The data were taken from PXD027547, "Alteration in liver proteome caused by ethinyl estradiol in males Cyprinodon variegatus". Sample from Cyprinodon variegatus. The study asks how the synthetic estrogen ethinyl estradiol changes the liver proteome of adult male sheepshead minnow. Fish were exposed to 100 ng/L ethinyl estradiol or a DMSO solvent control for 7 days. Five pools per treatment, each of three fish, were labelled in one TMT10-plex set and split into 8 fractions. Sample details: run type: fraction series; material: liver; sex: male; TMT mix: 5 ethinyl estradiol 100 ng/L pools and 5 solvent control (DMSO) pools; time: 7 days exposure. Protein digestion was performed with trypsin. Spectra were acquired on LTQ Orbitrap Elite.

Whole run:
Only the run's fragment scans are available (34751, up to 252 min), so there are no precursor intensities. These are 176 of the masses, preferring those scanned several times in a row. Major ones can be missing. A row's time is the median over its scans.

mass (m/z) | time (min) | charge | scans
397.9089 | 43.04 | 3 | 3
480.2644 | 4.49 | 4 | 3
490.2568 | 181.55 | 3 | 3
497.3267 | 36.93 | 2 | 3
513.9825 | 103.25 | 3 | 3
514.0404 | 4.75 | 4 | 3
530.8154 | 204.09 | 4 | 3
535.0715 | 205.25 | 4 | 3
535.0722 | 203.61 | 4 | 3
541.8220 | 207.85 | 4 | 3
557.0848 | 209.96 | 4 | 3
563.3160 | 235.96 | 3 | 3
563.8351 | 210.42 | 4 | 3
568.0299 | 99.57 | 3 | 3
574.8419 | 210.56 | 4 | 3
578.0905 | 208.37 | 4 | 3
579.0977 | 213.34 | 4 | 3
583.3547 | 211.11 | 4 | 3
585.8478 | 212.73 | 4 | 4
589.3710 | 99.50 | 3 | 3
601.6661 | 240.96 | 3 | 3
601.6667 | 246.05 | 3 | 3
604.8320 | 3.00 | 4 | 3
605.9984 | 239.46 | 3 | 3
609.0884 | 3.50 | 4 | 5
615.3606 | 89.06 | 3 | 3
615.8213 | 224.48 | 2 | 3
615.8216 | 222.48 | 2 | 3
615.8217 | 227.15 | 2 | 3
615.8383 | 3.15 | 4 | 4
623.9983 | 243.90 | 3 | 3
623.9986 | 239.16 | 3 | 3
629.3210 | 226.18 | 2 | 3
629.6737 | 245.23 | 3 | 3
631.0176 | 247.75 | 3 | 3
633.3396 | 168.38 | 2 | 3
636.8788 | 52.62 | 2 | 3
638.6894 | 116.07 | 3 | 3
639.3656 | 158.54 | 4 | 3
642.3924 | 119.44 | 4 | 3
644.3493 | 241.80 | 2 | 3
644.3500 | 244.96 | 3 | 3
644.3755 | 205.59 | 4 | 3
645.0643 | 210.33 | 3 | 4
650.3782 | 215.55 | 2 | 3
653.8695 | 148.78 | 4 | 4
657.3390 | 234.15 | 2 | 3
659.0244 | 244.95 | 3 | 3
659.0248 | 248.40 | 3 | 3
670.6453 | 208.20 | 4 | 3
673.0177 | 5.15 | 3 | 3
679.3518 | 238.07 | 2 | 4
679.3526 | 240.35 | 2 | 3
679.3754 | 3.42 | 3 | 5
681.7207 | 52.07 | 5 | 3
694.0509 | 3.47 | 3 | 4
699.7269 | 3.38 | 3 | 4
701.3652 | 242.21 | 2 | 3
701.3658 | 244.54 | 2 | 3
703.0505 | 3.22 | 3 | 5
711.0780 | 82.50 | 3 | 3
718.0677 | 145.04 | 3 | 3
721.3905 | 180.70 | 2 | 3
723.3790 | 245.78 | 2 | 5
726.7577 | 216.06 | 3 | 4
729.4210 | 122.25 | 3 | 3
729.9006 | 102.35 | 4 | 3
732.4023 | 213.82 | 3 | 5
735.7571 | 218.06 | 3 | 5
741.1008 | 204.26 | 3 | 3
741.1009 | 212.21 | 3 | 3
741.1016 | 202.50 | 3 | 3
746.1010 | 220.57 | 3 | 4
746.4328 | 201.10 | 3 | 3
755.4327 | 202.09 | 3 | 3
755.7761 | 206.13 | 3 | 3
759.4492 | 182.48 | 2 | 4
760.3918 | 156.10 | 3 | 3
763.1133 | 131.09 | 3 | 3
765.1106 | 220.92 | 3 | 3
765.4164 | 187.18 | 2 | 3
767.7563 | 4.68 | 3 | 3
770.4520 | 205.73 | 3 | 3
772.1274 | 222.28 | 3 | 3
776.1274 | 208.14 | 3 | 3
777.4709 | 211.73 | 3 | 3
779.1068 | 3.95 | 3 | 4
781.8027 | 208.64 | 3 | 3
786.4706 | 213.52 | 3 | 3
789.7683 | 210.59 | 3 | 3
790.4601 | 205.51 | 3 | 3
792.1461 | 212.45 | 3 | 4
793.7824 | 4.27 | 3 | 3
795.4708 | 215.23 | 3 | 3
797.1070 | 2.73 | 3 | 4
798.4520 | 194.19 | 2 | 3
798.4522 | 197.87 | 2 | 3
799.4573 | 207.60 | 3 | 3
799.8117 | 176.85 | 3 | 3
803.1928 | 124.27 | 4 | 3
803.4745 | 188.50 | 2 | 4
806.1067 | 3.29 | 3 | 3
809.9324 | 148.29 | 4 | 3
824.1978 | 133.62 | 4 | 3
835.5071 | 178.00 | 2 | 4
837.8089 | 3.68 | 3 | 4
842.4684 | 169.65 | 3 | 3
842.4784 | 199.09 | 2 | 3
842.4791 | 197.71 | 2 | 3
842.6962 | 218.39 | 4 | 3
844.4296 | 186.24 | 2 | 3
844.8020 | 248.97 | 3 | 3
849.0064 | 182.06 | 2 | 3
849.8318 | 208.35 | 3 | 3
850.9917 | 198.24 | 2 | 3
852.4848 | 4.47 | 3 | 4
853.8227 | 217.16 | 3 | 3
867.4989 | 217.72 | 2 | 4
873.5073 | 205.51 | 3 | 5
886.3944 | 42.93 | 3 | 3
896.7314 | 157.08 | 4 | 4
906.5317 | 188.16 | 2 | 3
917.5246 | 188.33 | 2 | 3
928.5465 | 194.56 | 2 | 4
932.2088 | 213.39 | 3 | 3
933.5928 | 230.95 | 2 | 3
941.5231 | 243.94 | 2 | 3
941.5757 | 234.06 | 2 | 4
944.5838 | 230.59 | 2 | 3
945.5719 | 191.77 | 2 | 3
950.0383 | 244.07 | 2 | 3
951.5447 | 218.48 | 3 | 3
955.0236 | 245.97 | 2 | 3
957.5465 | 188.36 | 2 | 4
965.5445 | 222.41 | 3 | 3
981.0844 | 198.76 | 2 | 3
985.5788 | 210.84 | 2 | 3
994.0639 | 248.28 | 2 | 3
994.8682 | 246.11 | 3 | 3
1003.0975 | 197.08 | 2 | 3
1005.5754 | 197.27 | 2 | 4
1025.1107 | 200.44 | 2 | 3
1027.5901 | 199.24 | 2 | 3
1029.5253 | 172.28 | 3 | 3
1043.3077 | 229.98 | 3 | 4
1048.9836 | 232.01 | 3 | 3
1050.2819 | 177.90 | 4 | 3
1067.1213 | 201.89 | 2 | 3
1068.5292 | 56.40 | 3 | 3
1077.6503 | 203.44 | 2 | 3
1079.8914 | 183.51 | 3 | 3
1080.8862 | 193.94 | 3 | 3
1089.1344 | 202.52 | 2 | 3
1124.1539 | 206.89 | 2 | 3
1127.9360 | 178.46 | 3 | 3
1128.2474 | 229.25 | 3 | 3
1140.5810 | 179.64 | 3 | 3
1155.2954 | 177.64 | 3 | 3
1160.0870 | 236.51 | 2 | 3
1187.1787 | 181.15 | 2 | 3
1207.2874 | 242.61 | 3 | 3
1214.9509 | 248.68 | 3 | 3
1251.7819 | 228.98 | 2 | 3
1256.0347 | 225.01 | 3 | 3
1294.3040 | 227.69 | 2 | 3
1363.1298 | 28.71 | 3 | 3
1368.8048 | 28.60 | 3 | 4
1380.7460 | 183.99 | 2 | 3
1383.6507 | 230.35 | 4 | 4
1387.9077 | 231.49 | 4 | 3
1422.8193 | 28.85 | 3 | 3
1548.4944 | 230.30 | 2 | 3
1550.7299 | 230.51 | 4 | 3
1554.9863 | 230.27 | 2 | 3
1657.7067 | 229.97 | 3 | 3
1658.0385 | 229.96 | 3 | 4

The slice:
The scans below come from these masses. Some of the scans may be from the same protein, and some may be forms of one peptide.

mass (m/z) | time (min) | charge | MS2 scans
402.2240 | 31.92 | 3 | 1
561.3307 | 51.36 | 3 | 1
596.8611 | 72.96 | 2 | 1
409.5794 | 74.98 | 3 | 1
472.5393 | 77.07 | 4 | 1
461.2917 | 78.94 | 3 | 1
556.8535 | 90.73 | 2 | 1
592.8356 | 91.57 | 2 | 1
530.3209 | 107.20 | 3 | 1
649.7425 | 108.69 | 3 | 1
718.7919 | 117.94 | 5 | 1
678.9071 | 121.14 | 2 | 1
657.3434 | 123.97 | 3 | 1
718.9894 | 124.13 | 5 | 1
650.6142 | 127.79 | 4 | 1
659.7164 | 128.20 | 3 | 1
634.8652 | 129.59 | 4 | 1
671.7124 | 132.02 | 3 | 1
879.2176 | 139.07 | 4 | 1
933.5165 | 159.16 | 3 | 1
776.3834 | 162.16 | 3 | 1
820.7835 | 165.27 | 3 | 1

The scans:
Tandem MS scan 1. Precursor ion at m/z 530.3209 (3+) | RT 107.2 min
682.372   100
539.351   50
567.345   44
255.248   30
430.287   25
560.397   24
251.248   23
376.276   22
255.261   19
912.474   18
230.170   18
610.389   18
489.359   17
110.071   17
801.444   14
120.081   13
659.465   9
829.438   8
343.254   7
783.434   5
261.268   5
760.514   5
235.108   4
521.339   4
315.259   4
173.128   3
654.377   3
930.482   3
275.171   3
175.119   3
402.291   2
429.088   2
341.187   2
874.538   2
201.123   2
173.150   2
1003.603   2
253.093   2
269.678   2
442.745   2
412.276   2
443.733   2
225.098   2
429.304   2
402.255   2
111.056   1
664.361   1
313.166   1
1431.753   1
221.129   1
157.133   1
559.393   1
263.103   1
Best hit: (tmt)-ISHDFTVALK(tmt)
Chance of being right: 0.99
Peak labels: imm(H) (110.071) | imm(F) (120.081) | internal TV-CO (173.128) | internal TV (201.123) | internal SH (225.098) | cleaved tag (230.170) | internal DF-CO (235.108) | internal HD (253.093) | internal DF (263.103) | b3-H2O^2+ (275.171) | a1 (315.259) | b1 (343.254) | y1 (376.276) | a2 (402.291) | b2-H2O (412.276) | b2 (430.287) | y2 (489.359) | a3 (539.351) | y3 (560.397) | b3 (567.345) | a4 (654.377) | y4 (659.465) | b4-H2O (664.361) | b4 (682.372) | y5 (760.514) | a5 (801.444) | b5 (829.438) | b6-H2O (912.474) | b6 (930.482)

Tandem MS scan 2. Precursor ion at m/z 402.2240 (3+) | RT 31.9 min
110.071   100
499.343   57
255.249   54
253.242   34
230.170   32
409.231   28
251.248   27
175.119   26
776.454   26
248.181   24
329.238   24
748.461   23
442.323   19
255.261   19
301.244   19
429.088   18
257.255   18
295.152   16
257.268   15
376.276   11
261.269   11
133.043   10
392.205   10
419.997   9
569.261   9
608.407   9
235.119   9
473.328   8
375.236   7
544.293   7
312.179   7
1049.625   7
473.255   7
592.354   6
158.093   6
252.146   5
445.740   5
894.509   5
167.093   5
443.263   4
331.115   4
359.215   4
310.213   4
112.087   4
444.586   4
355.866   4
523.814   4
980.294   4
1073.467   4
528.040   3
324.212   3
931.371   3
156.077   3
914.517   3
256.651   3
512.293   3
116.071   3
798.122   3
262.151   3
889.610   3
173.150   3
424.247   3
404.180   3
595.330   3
Best hit: (tmt)-VIGHC(cam)PHR
Chance of being right: 0.95
Peak labels: imm(H) (110.071) | imm(R-NH3) (112.087) | imm(C(cam)) (133.043) | y1-NH3 (158.093) | y1 (175.119) | cleaved tag (230.170) | y2-NH3 (295.152) | a1 (301.244) | y2 (312.179) | b1 (329.238) | y3-NH3 (392.205) | y3 (409.231) | b2 (442.323) | b3 (499.343) | y4 (569.261)

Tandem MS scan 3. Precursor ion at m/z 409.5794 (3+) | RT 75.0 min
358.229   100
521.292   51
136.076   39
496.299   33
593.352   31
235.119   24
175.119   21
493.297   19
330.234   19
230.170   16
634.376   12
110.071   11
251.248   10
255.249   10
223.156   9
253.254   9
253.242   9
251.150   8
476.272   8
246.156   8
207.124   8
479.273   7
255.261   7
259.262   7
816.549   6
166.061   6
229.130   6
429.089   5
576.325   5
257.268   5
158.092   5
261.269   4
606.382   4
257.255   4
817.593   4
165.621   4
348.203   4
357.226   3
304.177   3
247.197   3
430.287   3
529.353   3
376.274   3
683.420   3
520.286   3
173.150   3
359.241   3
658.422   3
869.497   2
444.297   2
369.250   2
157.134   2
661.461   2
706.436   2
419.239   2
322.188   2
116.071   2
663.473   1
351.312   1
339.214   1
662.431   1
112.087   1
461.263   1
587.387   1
Best hit: (tmt)-QYLPHLAR
Chance of being right: 0.99
Peak labels: imm(H) (110.071) | imm(R-NH3) (112.087) | imm(Y) (136.076) | y1-NH3 (158.092) | y1 (175.119) | internal PH-CO (207.124) | internal HL-CO (223.156) | y2-NH3 (229.130) | cleaved tag (230.170) | internal PH (235.119) | y2 (246.156) | internal HL (251.150) | internal HLA (322.188) | a1 (330.234) | internal LPH (348.203) | b1 (358.229) | y3 (359.241) | internal PHLA (419.239) | y4-NH3 (479.273) | a2 (493.297) | y4 (496.299) | b2 (521.292) | y5-NH3 (576.325) | y5 (593.352) | a3 (606.382) | b3 (634.376) | y6 (706.436) | y7 (869.497)

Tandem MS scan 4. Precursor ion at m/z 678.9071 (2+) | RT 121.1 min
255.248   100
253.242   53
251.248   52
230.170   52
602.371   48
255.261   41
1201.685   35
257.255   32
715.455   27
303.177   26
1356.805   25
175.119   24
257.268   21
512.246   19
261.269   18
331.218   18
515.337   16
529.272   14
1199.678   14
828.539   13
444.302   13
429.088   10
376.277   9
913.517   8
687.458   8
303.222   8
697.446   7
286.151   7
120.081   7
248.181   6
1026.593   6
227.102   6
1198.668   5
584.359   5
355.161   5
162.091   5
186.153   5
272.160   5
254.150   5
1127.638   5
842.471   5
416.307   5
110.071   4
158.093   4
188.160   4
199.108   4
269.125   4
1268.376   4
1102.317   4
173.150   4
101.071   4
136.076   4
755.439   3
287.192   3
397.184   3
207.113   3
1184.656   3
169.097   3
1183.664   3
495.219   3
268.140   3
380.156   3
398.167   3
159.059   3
Best hit: (tmt)-TLASLLPEQR
Chance of being right: 0.99
Peak labels: imm(Q) (101.071) | y1-NH3 (158.093) | y1 (175.119) | cleaved tag (230.170) | internal LAS-H2O (254.150) | internal LAS (272.160) | y2-NH3 (286.151) | y2 (303.177) | a1 (303.222) | b1 (331.218) | internal PEQ (355.161) | a2 (416.307) | b2 (444.302) | y4-NH3 (512.246) | b3 (515.337) | y4 (529.272) | b4-H2O (584.359) | b4 (602.371) | a5 (687.458) | b5-H2O (697.446) | b5 (715.455) | y6 (755.439) | b6 (828.539) | y7 (842.471) | y8 (913.517) | y9 (1026.593) | p (1356.805)

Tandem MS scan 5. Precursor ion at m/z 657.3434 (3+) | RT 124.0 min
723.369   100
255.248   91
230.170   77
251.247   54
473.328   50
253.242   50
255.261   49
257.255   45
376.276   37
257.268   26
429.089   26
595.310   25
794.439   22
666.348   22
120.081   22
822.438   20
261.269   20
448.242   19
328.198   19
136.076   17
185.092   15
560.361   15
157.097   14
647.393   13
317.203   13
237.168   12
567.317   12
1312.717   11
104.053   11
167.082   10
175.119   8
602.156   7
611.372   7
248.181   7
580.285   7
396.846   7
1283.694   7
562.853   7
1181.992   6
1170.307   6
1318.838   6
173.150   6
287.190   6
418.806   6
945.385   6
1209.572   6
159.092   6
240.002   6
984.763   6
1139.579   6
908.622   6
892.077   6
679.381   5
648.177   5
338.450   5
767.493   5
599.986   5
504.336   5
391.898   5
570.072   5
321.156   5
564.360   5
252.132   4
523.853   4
Best hit: (tmt)-SMFAGVPSMGESSPK(tmt)
Chance of being right: 0.99
Peak labels: imm(M) (104.053) | imm(F) (120.081) | cleaved tag (230.170) | y2^2+ (237.168) | b1 (317.203) | y1 (376.276) | b2 (448.242) | y2 (473.328) | y3 (560.361) | a3 (567.317) | b3 (595.310) | y4 (647.393) | b4 (666.348) | b5 (723.369) | a6 (794.439) | b6 (822.438)

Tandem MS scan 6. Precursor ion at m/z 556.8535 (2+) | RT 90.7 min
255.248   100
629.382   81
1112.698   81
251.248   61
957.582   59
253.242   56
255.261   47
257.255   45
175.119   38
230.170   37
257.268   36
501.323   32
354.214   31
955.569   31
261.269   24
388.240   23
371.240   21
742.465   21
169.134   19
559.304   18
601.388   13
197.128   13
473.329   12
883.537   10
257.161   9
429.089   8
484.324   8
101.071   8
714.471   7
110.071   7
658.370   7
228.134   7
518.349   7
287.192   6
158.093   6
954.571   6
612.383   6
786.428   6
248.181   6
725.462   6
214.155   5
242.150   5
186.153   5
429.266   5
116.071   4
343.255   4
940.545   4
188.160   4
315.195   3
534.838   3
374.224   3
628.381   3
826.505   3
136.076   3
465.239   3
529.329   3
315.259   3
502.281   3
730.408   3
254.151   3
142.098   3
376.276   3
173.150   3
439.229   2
Best hit: (tmt)-GTIQIPVR
Chance of being right: 0.99
Peak labels: imm(Q) (101.071) | y1-NH3 (158.093) | y1 (175.119) | cleaved tag (230.170) | y2-NH3 (257.161) | b1 (287.192) | y3-NH3 (354.214) | y3 (371.240) | b2 (388.240) | a3 (473.329) | y4 (484.324) | b3 (501.323) | a4 (601.388) | y5 (612.383) | b4 (629.382) | a5 (714.471) | y6 (725.462) | b5 (742.465) | p (1112.698)

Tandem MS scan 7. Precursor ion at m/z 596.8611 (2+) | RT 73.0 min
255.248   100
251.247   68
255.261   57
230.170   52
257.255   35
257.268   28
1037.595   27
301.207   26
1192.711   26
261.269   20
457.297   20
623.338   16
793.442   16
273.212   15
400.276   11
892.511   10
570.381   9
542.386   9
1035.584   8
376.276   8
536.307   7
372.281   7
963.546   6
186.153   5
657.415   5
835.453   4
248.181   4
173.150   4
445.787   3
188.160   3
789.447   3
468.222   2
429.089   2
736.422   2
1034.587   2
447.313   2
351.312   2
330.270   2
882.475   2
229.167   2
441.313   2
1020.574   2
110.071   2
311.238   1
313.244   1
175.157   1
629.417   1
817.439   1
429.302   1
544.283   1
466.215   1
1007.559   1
Best hit: (tmt)-AVGISC(cam)K(tmt)
Chance of being right: 0.99
Peak labels: cleaved tag (230.170) | a1 (273.212) | b1 (301.207) | a2 (372.281) | y1 (376.276) | b2 (400.276) | a3 (429.302) | b3 (457.297) | y2 (536.307) | a4 (542.386) | b4 (570.381) | y3 (623.338) | a5 (629.417) | b5 (657.415) | y4 (736.422) | a6 (789.447) | y5 (793.442) | b6 (817.439) | y6 (892.511) | p (1192.711)

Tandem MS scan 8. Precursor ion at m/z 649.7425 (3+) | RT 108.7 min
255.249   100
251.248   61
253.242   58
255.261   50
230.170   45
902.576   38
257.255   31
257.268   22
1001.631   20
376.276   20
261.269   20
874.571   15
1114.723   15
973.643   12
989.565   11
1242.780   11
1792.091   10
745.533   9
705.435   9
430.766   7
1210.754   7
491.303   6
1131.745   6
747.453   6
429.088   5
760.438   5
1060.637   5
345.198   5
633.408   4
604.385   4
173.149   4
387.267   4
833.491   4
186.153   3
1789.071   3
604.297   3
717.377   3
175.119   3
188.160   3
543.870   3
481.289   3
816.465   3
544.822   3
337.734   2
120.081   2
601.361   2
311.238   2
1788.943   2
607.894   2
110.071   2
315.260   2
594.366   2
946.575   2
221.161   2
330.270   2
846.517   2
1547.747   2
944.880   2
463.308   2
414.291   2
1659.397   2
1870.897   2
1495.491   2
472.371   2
Best hit: (tmt)-SK(tmt)VEVLQTLDK(tmt)
Chance of being right: 0.99
Peak labels: cleaved tag (230.170) | b2^2+ (337.734) | y1 (376.276) | b3^2+ (387.267) | y2 (491.303) | y3 (604.385) | y4 (705.435) | a3 (745.533) | y5-NH3 (816.465) | y5 (833.491) | a4 (874.571) | b4 (902.576) | y6 (946.575) | a5 (973.643) | b5 (1001.631) | b6 (1114.723) | b7 (1242.780)

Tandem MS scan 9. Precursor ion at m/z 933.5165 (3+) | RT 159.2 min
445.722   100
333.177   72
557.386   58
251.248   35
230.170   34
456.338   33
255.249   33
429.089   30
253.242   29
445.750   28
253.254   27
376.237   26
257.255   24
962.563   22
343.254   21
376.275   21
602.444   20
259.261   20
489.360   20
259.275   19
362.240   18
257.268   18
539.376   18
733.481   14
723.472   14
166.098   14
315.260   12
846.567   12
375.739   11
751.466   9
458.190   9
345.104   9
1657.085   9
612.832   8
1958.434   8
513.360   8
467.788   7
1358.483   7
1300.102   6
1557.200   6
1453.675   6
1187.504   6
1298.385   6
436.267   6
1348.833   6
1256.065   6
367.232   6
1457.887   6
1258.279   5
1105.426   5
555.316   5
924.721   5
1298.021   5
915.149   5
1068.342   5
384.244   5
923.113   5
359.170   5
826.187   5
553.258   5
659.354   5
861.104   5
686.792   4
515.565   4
Best hit: (tmt)-IITH(cam)PNFNGNTLDNDIMLIK(tmt)
Chance of being right: 0.90
Peak labels: cleaved tag (230.170) | a1 (315.260) | b1 (343.254) | internal DND (345.104) | internal PNF (359.170) | b4-H2O^2+ (367.232) | b4^2+ (376.237) | y1 (376.275) | b2 (456.338) | internal LDND (458.190) | y2 (489.360) | b3-H2O (539.376) | b7^2+ (555.316) | b3 (557.386) | y3 (602.444) | a4 (723.472) | y4 (733.481) | b4 (751.466) | y5 (846.567) | b6 (962.563)

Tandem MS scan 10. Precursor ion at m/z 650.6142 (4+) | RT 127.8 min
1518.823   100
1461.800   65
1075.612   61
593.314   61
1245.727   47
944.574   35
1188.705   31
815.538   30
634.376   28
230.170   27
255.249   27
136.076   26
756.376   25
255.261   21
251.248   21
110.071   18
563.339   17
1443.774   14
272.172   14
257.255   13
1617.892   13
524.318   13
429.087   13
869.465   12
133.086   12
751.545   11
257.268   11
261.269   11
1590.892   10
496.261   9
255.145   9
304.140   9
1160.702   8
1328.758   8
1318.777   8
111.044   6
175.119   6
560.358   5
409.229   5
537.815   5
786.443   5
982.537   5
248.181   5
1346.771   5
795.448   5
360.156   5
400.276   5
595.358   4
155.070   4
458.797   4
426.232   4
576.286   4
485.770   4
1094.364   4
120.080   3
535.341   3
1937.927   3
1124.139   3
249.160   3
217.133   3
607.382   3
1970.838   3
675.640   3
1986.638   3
Best hit: (tmt)-K(tmt)LDEMLGTDGVLLYPSHPR
Chance of being right: 0.99
Peak labels: imm(H) (110.071) | imm(Y) (136.076) | y1 (175.119) | cleaved tag (230.170) | y2-NH3 (255.145) | y2 (272.172) | y3 (409.229) | y7-H2O^2+ (426.232) | y4 (496.261) | y5-NH3 (576.286) | y5 (593.314) | y6 (756.376) | b3 (815.538) | y7 (869.465) | b4 (944.574) | y8 (982.537) | b5 (1075.612) | a6 (1160.702) | b6 (1188.705) | b7 (1245.727) | a8 (1318.777) | b8-H2O (1328.758) | b8 (1346.771) | b9 (1461.800) | b10 (1518.823) | b11 (1617.892)

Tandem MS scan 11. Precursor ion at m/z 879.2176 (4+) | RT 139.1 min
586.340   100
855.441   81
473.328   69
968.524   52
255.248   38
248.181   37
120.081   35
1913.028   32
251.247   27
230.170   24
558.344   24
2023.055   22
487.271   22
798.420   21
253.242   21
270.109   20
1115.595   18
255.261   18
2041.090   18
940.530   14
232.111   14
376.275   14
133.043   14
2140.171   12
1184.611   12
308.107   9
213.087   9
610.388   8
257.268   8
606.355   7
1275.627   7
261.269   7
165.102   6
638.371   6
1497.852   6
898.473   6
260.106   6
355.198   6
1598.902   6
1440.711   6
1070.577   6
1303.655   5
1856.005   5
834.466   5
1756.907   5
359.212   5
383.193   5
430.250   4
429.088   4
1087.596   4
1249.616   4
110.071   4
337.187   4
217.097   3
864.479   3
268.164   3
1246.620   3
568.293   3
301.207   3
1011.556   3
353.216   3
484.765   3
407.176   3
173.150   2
Best hit: (tmt)-TQ(deam)QLM(ox)TVTLSSDGRLVDDELASRFLDK(tmt)
Chance of being right: 0.20
Next best: (tmt)-TQQ(deam)LM(ox)TVTLSSDGRLVDDELASRFLDK(tmt) [0.15]; (tmt)-QSSQFSALGRGGFLGPDINEWSHVLQPK(tmt) [0.10]; (tmt)-TQQLM(ox)TVTLSSDGRLVDDELASRFLDK(tmt) at M+1 [0.05]
Peak labels, taking the likeliest candidate: imm(F) (120.081) | cleaved tag (230.170) | y1 (376.275)

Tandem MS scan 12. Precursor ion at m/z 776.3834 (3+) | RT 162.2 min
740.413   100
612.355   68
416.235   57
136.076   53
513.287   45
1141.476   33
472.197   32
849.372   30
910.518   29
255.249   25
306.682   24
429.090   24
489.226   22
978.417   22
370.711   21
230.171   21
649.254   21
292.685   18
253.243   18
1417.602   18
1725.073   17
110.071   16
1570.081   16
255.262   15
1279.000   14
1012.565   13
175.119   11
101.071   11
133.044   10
Best hit: (tmt)-ADPVQVALYYESLC(cam)PGC(cam)R
Chance of being right: 0.99
Peak labels: imm(Q) (101.071) | imm(C(cam)) (133.044) | imm(Y) (136.076) | y1 (175.119) | cleaved tag (230.171) | b2 (416.235) | y4-NH3 (472.197) | y4 (489.226) | b3 (513.287) | b4 (612.355) | y5 (649.254) | b5 (740.413) | y7 (849.372) | b7 (910.518) | y8 (978.417) | y9 (1141.476)

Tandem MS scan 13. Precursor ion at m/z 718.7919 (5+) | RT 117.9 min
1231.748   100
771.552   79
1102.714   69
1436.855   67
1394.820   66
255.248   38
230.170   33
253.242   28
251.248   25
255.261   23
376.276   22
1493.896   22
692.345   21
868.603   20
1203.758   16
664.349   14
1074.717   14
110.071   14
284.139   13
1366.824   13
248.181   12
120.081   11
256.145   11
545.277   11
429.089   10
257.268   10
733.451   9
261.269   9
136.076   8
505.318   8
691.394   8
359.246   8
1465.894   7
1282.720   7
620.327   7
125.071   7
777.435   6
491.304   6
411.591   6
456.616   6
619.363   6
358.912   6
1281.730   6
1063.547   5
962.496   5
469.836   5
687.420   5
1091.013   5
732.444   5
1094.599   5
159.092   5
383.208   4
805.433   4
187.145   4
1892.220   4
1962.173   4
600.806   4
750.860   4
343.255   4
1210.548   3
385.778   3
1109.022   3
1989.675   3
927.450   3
Best hit: (tmt)-ALK(tmt)PPHEYVPWVTINGEHTDDLQDK(tmt)
Chance of being right: 0.99
Peak labels: imm(H) (110.071) | imm(Y) (136.076) | imm(W) (159.092) | cleaved tag (230.170) | internal PW-CO (256.145) | internal PW (284.139) | y1-NH3 (359.246) | y1 (376.276) | internal VPW (383.208) | y2 (491.304) | y8^2+ (600.806) | y3 (619.363) | y4 (732.444) | y11^2+ (750.860) | b3 (771.552) | b4 (868.603) | y6 (962.496) | y7 (1063.547) | a6 (1074.717) | b6 (1102.714) | a7 (1203.758) | b7 (1231.748) | a8 (1366.824) | b8 (1394.820) | a9 (1465.894) | b9 (1493.896)

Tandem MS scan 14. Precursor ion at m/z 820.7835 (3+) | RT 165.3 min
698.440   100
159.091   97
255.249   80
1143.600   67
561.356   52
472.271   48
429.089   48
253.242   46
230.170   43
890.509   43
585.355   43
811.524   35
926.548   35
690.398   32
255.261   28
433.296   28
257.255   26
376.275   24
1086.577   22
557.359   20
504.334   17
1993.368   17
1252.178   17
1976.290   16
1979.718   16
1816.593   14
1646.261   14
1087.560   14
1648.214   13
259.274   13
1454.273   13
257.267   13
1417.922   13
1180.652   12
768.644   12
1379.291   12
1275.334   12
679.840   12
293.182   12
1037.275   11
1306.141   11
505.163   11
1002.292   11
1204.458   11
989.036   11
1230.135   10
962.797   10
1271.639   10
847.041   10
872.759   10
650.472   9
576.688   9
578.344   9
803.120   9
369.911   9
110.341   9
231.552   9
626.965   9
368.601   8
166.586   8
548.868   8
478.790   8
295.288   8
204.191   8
Best hit: (tmt)-NQLLIDC(cam)GWAGISLEGAGK(tmt)
Chance of being right: 0.99
Peak labels: imm(W) (159.091) | cleaved tag (230.170) | y1 (376.275) | y2 (433.296) | b2 (472.271) | y3 (504.334) | a3 (557.359) | y4 (561.356) | b3 (585.355) | y5 (690.398) | b4 (698.440) | b5 (811.524) | y7 (890.509) | b6 (926.548) | b7 (1086.577) | b8 (1143.600)

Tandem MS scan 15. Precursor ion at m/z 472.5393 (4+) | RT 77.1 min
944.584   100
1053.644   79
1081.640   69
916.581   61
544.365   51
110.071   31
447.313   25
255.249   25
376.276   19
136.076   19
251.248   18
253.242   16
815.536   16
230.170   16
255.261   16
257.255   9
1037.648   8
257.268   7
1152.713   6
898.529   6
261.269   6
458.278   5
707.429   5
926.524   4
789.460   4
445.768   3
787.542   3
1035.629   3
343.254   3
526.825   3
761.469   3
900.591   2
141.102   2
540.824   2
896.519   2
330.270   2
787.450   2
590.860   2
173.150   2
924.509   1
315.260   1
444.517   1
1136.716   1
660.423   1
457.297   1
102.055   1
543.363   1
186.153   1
Best hit: (tmt)-LDK(tmt)EHVYPAK(tmt)
Chance of being right: 0.99
Peak labels: imm(E) (102.055) | imm(H) (110.071) | imm(Y) (136.076) | cleaved tag (230.170) | a1 (315.260) | b1 (343.254) | y1 (376.276) | y2 (447.313) | b2 (458.278) | y3 (544.365) | b6^2+ (590.860) | y4 (707.429) | a3 (787.542) | b3 (815.536) | a4 (916.581) | y6-NH3 (926.524) | b4 (944.584) | a5 (1053.644) | b5 (1081.640)

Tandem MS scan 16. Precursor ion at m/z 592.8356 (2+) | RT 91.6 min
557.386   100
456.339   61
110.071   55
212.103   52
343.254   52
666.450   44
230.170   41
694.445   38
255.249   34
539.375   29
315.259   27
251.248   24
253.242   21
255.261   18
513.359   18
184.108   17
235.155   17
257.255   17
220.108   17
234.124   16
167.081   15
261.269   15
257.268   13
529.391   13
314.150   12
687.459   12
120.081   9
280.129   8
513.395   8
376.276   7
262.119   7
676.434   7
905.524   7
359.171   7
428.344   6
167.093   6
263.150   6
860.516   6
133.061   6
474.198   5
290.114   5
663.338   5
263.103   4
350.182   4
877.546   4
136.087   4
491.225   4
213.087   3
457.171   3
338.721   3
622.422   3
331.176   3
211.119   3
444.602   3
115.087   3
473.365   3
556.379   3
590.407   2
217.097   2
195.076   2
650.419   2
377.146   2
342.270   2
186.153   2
Compared with scan 9, the neutral mass is about 1613.87 Da lighter. Shared peaks include scan 9's b1, b2 and b3.
Best hit: (tmt)-IITHPNFN
Chance of being right: 0.99
Peak labels: imm(H) (110.071) | imm(F) (120.081) | y1 (133.061) | internal PN-CO (184.108) | internal PN (212.103) | cleaved tag (230.170) | y2-H2O (262.119) | y2-NH3 (263.103) | y2 (280.129) | a1 (315.259) | b4-H2O^2+ (338.721) | b1 (343.254) | internal PNF (359.171) | y3-NH3 (377.146) | a2 (428.344) | b2 (456.339) | y4-NH3 (474.198) | y4 (491.225) | a3 (529.391) | b3-H2O (539.375) | b3 (557.386) | a4 (666.450) | b4-H2O (676.434) | b4 (694.445)

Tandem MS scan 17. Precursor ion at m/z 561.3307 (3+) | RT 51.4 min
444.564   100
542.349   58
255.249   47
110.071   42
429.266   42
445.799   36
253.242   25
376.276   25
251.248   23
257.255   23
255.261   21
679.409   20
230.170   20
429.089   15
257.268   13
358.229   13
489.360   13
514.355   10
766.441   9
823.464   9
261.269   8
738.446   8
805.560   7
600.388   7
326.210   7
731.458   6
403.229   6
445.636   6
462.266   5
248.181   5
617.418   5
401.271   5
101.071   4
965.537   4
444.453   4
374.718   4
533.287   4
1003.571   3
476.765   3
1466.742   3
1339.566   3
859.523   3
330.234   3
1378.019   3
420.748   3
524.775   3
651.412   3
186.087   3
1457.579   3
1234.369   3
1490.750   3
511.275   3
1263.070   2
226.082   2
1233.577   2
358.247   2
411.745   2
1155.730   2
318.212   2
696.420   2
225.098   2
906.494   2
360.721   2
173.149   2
Best hit: (tmt)-QALHSGQNQLK(tmt)
Chance of being right: 0.99
Peak labels: imm(Q) (101.071) | imm(H) (110.071) | cleaved tag (230.170) | a1 (330.234) | b1 (358.229) | b5-H2O^2+ (374.718) | y1 (376.276) | a2 (401.271) | b6-H2O^2+ (403.229) | b2 (429.266) | y2 (489.360) | a3 (514.355) | b8-NH3^2+ (524.775) | b8^2+ (533.287) | b3 (542.349) | y3-NH3 (600.388) | y3 (617.418) | a4 (651.412) | b4 (679.409) | y4 (731.458) | a5 (738.446) | b5 (766.441) | b6 (823.464) | y5 (859.523) | y7 (1003.571)

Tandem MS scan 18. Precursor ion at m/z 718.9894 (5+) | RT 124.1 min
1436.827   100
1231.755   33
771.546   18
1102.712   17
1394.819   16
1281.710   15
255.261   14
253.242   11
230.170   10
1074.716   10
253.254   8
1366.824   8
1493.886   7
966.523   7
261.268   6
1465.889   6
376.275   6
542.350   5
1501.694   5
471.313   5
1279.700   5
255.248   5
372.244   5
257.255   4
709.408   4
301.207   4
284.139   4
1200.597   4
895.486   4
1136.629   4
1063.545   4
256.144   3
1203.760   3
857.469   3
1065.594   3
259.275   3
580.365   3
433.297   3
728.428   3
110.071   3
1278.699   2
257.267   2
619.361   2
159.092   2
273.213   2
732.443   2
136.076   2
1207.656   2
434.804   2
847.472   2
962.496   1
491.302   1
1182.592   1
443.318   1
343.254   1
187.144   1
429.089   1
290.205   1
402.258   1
Relative to scan 13, the neutral mass is about 0.99 Da heavier. Shared peaks include that scan's b8, b9, y1, y2, y3, y4, y6 and y7.
Best hit: (tmt)-ALK(tmt)PPHEYVPWVTIN(deam)GEHTDDLQDK(tmt)
Chance of being right: 0.90
Peak labels: imm(H) (110.071) | imm(Y) (136.076) | imm(W) (159.092) | cleaved tag (230.170) | a1 (273.213) | b1 (301.207) | y1 (376.275) | b4^2+ (434.804) | y2 (491.302) | y3 (619.361) | y4 (732.443) | b3 (771.546) | y5 (847.472) | y6 (962.496) | y7 (1063.545) | a6 (1074.716) | b6 (1102.712) | y8-H2O (1182.592) | y8 (1200.597) | a7 (1203.760) | b7 (1231.755) | a8 (1366.824) | b8 (1394.819) | a9 (1465.889) | b9 (1493.886) | y11 (1501.694)

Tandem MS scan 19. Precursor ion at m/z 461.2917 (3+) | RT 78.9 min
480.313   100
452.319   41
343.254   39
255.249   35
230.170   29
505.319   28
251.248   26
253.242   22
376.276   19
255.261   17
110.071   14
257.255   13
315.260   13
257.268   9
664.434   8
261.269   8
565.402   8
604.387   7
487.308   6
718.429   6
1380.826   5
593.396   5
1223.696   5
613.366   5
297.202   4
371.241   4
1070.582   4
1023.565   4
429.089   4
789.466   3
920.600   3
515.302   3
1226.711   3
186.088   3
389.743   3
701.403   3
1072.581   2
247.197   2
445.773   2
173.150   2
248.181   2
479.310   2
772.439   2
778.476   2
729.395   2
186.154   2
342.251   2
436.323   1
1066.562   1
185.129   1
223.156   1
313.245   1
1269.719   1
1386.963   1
Best hit: (tmt)-LHIANVEK(tmt)
Chance of being right: 0.99
Peak labels: imm(H) (110.071) | internal IA (185.129) | internal AN (186.088) | cleaved tag (230.170) | b3^2+ (297.202) | a1 (315.260) | b1 (343.254) | y1 (376.276) | b5^2+ (389.743) | a2 (452.319) | b2 (480.313) | y2-H2O (487.308) | y2 (505.319) | a3 (565.402) | b3 (593.396) | y3 (604.387) | b4 (664.434) | y4-NH3 (701.403) | y4 (718.429) | y5-NH3 (772.439) | b5 (778.476) | y5 (789.466)

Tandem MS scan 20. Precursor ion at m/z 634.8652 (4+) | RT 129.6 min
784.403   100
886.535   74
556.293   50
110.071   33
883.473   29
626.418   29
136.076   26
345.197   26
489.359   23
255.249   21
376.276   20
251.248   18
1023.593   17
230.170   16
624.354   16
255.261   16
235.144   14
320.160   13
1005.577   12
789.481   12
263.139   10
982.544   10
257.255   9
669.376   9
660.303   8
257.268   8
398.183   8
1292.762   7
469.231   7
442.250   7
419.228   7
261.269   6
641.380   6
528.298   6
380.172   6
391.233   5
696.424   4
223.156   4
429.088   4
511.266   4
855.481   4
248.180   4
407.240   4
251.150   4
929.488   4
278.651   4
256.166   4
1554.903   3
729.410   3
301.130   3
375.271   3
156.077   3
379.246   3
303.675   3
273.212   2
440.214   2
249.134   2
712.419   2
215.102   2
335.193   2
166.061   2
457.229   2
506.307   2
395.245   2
Best hit: (tmt)-DPNIDVVYVGVIHPYHLK(tmt)
Chance of being right: 0.99
Peak labels: imm(H) (110.071) | imm(Y) (136.076) | internal DV (215.102) | internal IH-CO (223.156) | cleaved tag (230.170) | internal VY-CO (235.144) | internal IH (251.150) | internal VGV (256.166) | internal VY (263.139) | internal YH (301.130) | internal YVG (320.160) | b1 (345.197) | y1 (376.276) | y4^2+ (395.245) | internal HPY (398.183) | internal GVIH (407.240) | internal VYVG (419.228) | internal PNID (440.214) | b2 (442.250) | y2 (489.359) | internal IHPY (511.266) | a3 (528.298) | b3 (556.293) | y3 (626.418) | a4 (641.380) | b4 (669.376) | y10^2+ (696.424) | b5 (784.403) | y4 (789.481) | a6 (855.481) | b6 (883.473) | y5 (886.535) | b7 (982.544) | y6 (1023.593) | y9 (1292.762) | y11 (1554.903)

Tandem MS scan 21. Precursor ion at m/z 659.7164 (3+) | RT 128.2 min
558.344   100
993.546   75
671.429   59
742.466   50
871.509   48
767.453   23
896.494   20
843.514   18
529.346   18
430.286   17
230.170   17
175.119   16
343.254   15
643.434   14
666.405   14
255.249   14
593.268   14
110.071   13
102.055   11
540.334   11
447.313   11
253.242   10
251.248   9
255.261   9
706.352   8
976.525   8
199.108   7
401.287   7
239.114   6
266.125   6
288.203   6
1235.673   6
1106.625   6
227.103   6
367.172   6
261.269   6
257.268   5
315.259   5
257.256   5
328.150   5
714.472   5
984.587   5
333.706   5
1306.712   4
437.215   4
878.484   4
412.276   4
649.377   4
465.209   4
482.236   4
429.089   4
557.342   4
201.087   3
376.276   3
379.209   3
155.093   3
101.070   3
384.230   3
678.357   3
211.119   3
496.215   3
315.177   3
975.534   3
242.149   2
Best hit: (tmt)-LSQLAELPETHQLLR
Chance of being right: 0.99
Peak labels: imm(Q) (101.070) | imm(E) (102.055) | imm(H) (110.071) | y1 (175.119) | internal PE-CO (199.108) | internal AE (201.087) | internal TH-CO (211.119) | internal PE (227.103) | cleaved tag (230.170) | internal TH (239.114) | internal QL (242.149) | internal HQ (266.125) | y2 (288.203) | a1 (315.259) | internal PET (328.150) | y5^2+ (333.706) | b1 (343.254) | internal THQ (367.172) | internal HQL (379.209) | y6^2+ (384.230) | y3 (401.287) | b2-H2O (412.276) | b2 (430.286) | internal PETH (465.209) | internal ETHQ (496.215) | y4 (529.346) | b3-H2O (540.334) | b3 (558.344) | internal PETHQ (593.268) | a4 (643.434) | y5-NH3 (649.377) | y5 (666.405) | b4 (671.429) | internal PETHQL (706.352) | a5 (714.472) | b5 (742.466) | y6 (767.453) | a6 (843.514) | b6 (871.509) | y7-H2O (878.484) | y7 (896.494) | y8-H2O (975.534) | y8-NH3 (976.525) | b7 (984.587) | y8 (993.546) | y9 (1106.625) | y10 (1235.673) | y11 (1306.712)

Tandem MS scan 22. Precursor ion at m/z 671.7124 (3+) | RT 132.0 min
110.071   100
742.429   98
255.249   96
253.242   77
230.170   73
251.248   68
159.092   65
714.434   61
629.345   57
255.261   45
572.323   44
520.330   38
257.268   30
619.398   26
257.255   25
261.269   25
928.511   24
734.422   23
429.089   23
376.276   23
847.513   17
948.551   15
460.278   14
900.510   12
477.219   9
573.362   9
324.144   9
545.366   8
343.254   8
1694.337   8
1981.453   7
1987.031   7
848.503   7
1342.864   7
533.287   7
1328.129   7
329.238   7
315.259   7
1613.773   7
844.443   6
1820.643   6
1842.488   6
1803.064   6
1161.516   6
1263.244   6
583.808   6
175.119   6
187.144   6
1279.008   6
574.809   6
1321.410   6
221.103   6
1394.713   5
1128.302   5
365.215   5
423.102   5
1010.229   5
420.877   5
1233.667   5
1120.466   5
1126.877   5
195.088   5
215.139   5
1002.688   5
Best hit: (tmt)-LNDGIWHTLDVGSK(tmt)
Chance of being right: 0.99
Peak labels: imm(H) (110.071) | imm(W) (159.092) | internal TL-CO (187.144) | internal TL (215.139) | cleaved tag (230.170) | a1 (315.259) | internal WH (324.144) | b1 (343.254) | y1 (376.276) | y3 (520.330) | b7^2+ (533.287) | b3 (572.323) | b8-H2O^2+ (574.809) | b8^2+ (583.808) | y4 (619.398) | b4 (629.345) | a5 (714.434) | y5 (734.422) | b5 (742.429) | y6 (847.513) | a6 (900.510) | b6 (928.511) | y7 (948.551) | b10 (1394.713)

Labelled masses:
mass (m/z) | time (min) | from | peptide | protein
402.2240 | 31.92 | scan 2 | (tmt)-VIGHC(cam)PHR | Zgc:162816 (A0A3Q2E803)
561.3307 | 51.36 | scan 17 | (tmt)-QALHSGQNQLK(tmt) | Delta-1-pyrroline-5-carboxylate synthase (A0A3Q2GMN9)
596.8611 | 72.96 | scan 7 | (tmt)-AVGISC(cam)K(tmt) | Zgc:162816 (A0A3Q2E803)
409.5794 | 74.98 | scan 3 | (tmt)-QYLPHLAR | Surfeit locus protein 4 (A0A3Q2EBB8)
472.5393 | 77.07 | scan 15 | (tmt)-LDK(tmt)EHVYPAK(tmt) | Short-chain specific acyl-CoA dehydrogenase, mitochondrial (A0A3Q2CNT5)
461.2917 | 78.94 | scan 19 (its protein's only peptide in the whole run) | (tmt)-LHIANVEK(tmt) | RNA binding motif protein 4.3 (A0A3Q2CN38) (rests on one peptide)
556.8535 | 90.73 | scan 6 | (tmt)-GTIQIPVR | Trans-1,2-dihydrobenzene-1,2-diol dehydrogenase (A0A3Q2DB55)
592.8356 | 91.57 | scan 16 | (tmt)-IITHPNFN | Trypsin (P00761) of Sus scrofa, a contaminant
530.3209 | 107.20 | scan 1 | (tmt)-ISHDFTVALK(tmt) | Trans-1,2-dihydrobenzene-1,2-diol dehydrogenase (A0A3Q2DB55)
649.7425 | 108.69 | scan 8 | (tmt)-SK(tmt)VEVLQTLDK(tmt) | Sex hormone-binding globulin (A0A3Q2GC30)
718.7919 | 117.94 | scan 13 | (tmt)-ALK(tmt)PPHEYVPWVTINGEHTDDLQDK(tmt) | Gamma-interferon-inducible lysosomal thiol reductase (A0A3Q2FJI5)
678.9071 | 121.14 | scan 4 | (tmt)-TLASLLPEQR | Delta-1-pyrroline-5-carboxylate synthase (A0A3Q2GMN9)
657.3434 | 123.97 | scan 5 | (tmt)-SMFAGVPSMGESSPK(tmt) | Surfeit locus protein 4 (A0A3Q2EBB8)
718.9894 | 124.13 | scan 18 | (tmt)-ALK(tmt)PPHEYVPWVTIN(deam)GEHTDDLQDK(tmt) | Gamma-interferon-inducible lysosomal thiol reductase (A0A3Q2FJI5)
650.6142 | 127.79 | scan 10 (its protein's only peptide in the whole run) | (tmt)-K(tmt)LDEMLGTDGVLLYPSHPR | Fatty acid amide hydrolase 2b (A0A3Q2D1K6) (rests on one peptide)
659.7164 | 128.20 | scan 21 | (tmt)-LSQLAELPETHQLLR | Short-chain specific acyl-CoA dehydrogenase, mitochondrial (A0A3Q2CNT5)
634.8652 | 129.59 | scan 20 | (tmt)-DPNIDVVYVGVIHPYHLK(tmt) | Trans-1,2-dihydrobenzene-1,2-diol dehydrogenase (A0A3Q2DB55)
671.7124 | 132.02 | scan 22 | (tmt)-LNDGIWHTLDVGSK(tmt) | Sex hormone-binding globulin (A0A3Q2GC30)
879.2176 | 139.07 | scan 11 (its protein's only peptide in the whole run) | (tmt)-TQ(deam)QLM(ox)TVTLSSDGRLVDDELASRFLDK(tmt) (only a guess) | Dihydrolipoamide acetyltransferase component of pyruvate dehydrogenase complex (A0A3Q2FNH4), if the peptide is right (rests on one peptide)
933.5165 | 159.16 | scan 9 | (tmt)-IITH(cam)PNFNGNTLDNDIMLIK(tmt) | Trypsin (P00761) of Sus scrofa, a contaminant
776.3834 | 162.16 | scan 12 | (tmt)-ADPVQVALYYESLC(cam)PGC(cam)R | Gamma-interferon-inducible lysosomal thiol reductase (A0A3Q2FJI5)
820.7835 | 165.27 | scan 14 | (tmt)-NQLLIDC(cam)GWAGISLEGAGK(tmt) | Zgc:162816 (A0A3Q2E803)

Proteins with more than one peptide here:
- Scans 1, 6 and 20: 3 peptides of Trans-1,2-dihydrobenzene-1,2-diol dehydrogenase (A0A3Q2DB55). These scans cover residues 13-22, 64-81 and 245-252 of its 333 residues.
- Scans 2, 7 and 14: 3 peptides of Zgc:162816 (A0A3Q2E803). These scans cover residues 152-158 and 211-237 of its 316 residues.
- Scans 3 and 5: 2 peptides of Surfeit locus protein 4 (A0A3Q2EBB8). These scans cover residues 23-30 and 140-154 of its 269 residues.
- Scans 4 and 17: 2 peptides of Delta-1-pyrroline-5-carboxylate synthase (A0A3Q2GMN9). These scans cover residues 121-131 and 358-367 of its 779 residues.
- Scans 8 and 22: 2 peptides of Sex hormone-binding globulin (A0A3Q2GC30). These scans cover residues 117-130 and 303-313 of its 386 residues.
- Scans 9 and 16: 2 peptides of Trypsin (P00761, Sus scrofa), a common contaminant. These scans cover residues 78-97 of its 231 residues.
- Scans 12, 13 and 18: 2 peptides of Gamma-interferon-inducible lysosomal thiol reductase (A0A3Q2FJI5). These scans cover residues 61-78 and 178-202 of its 238 residues.
- Scans 15 and 21: 2 peptides of Short-chain specific acyl-CoA dehydrogenase, mitochondrial (A0A3Q2CNT5). These scans cover residues 27-41 and 59-68 of its 411 residues.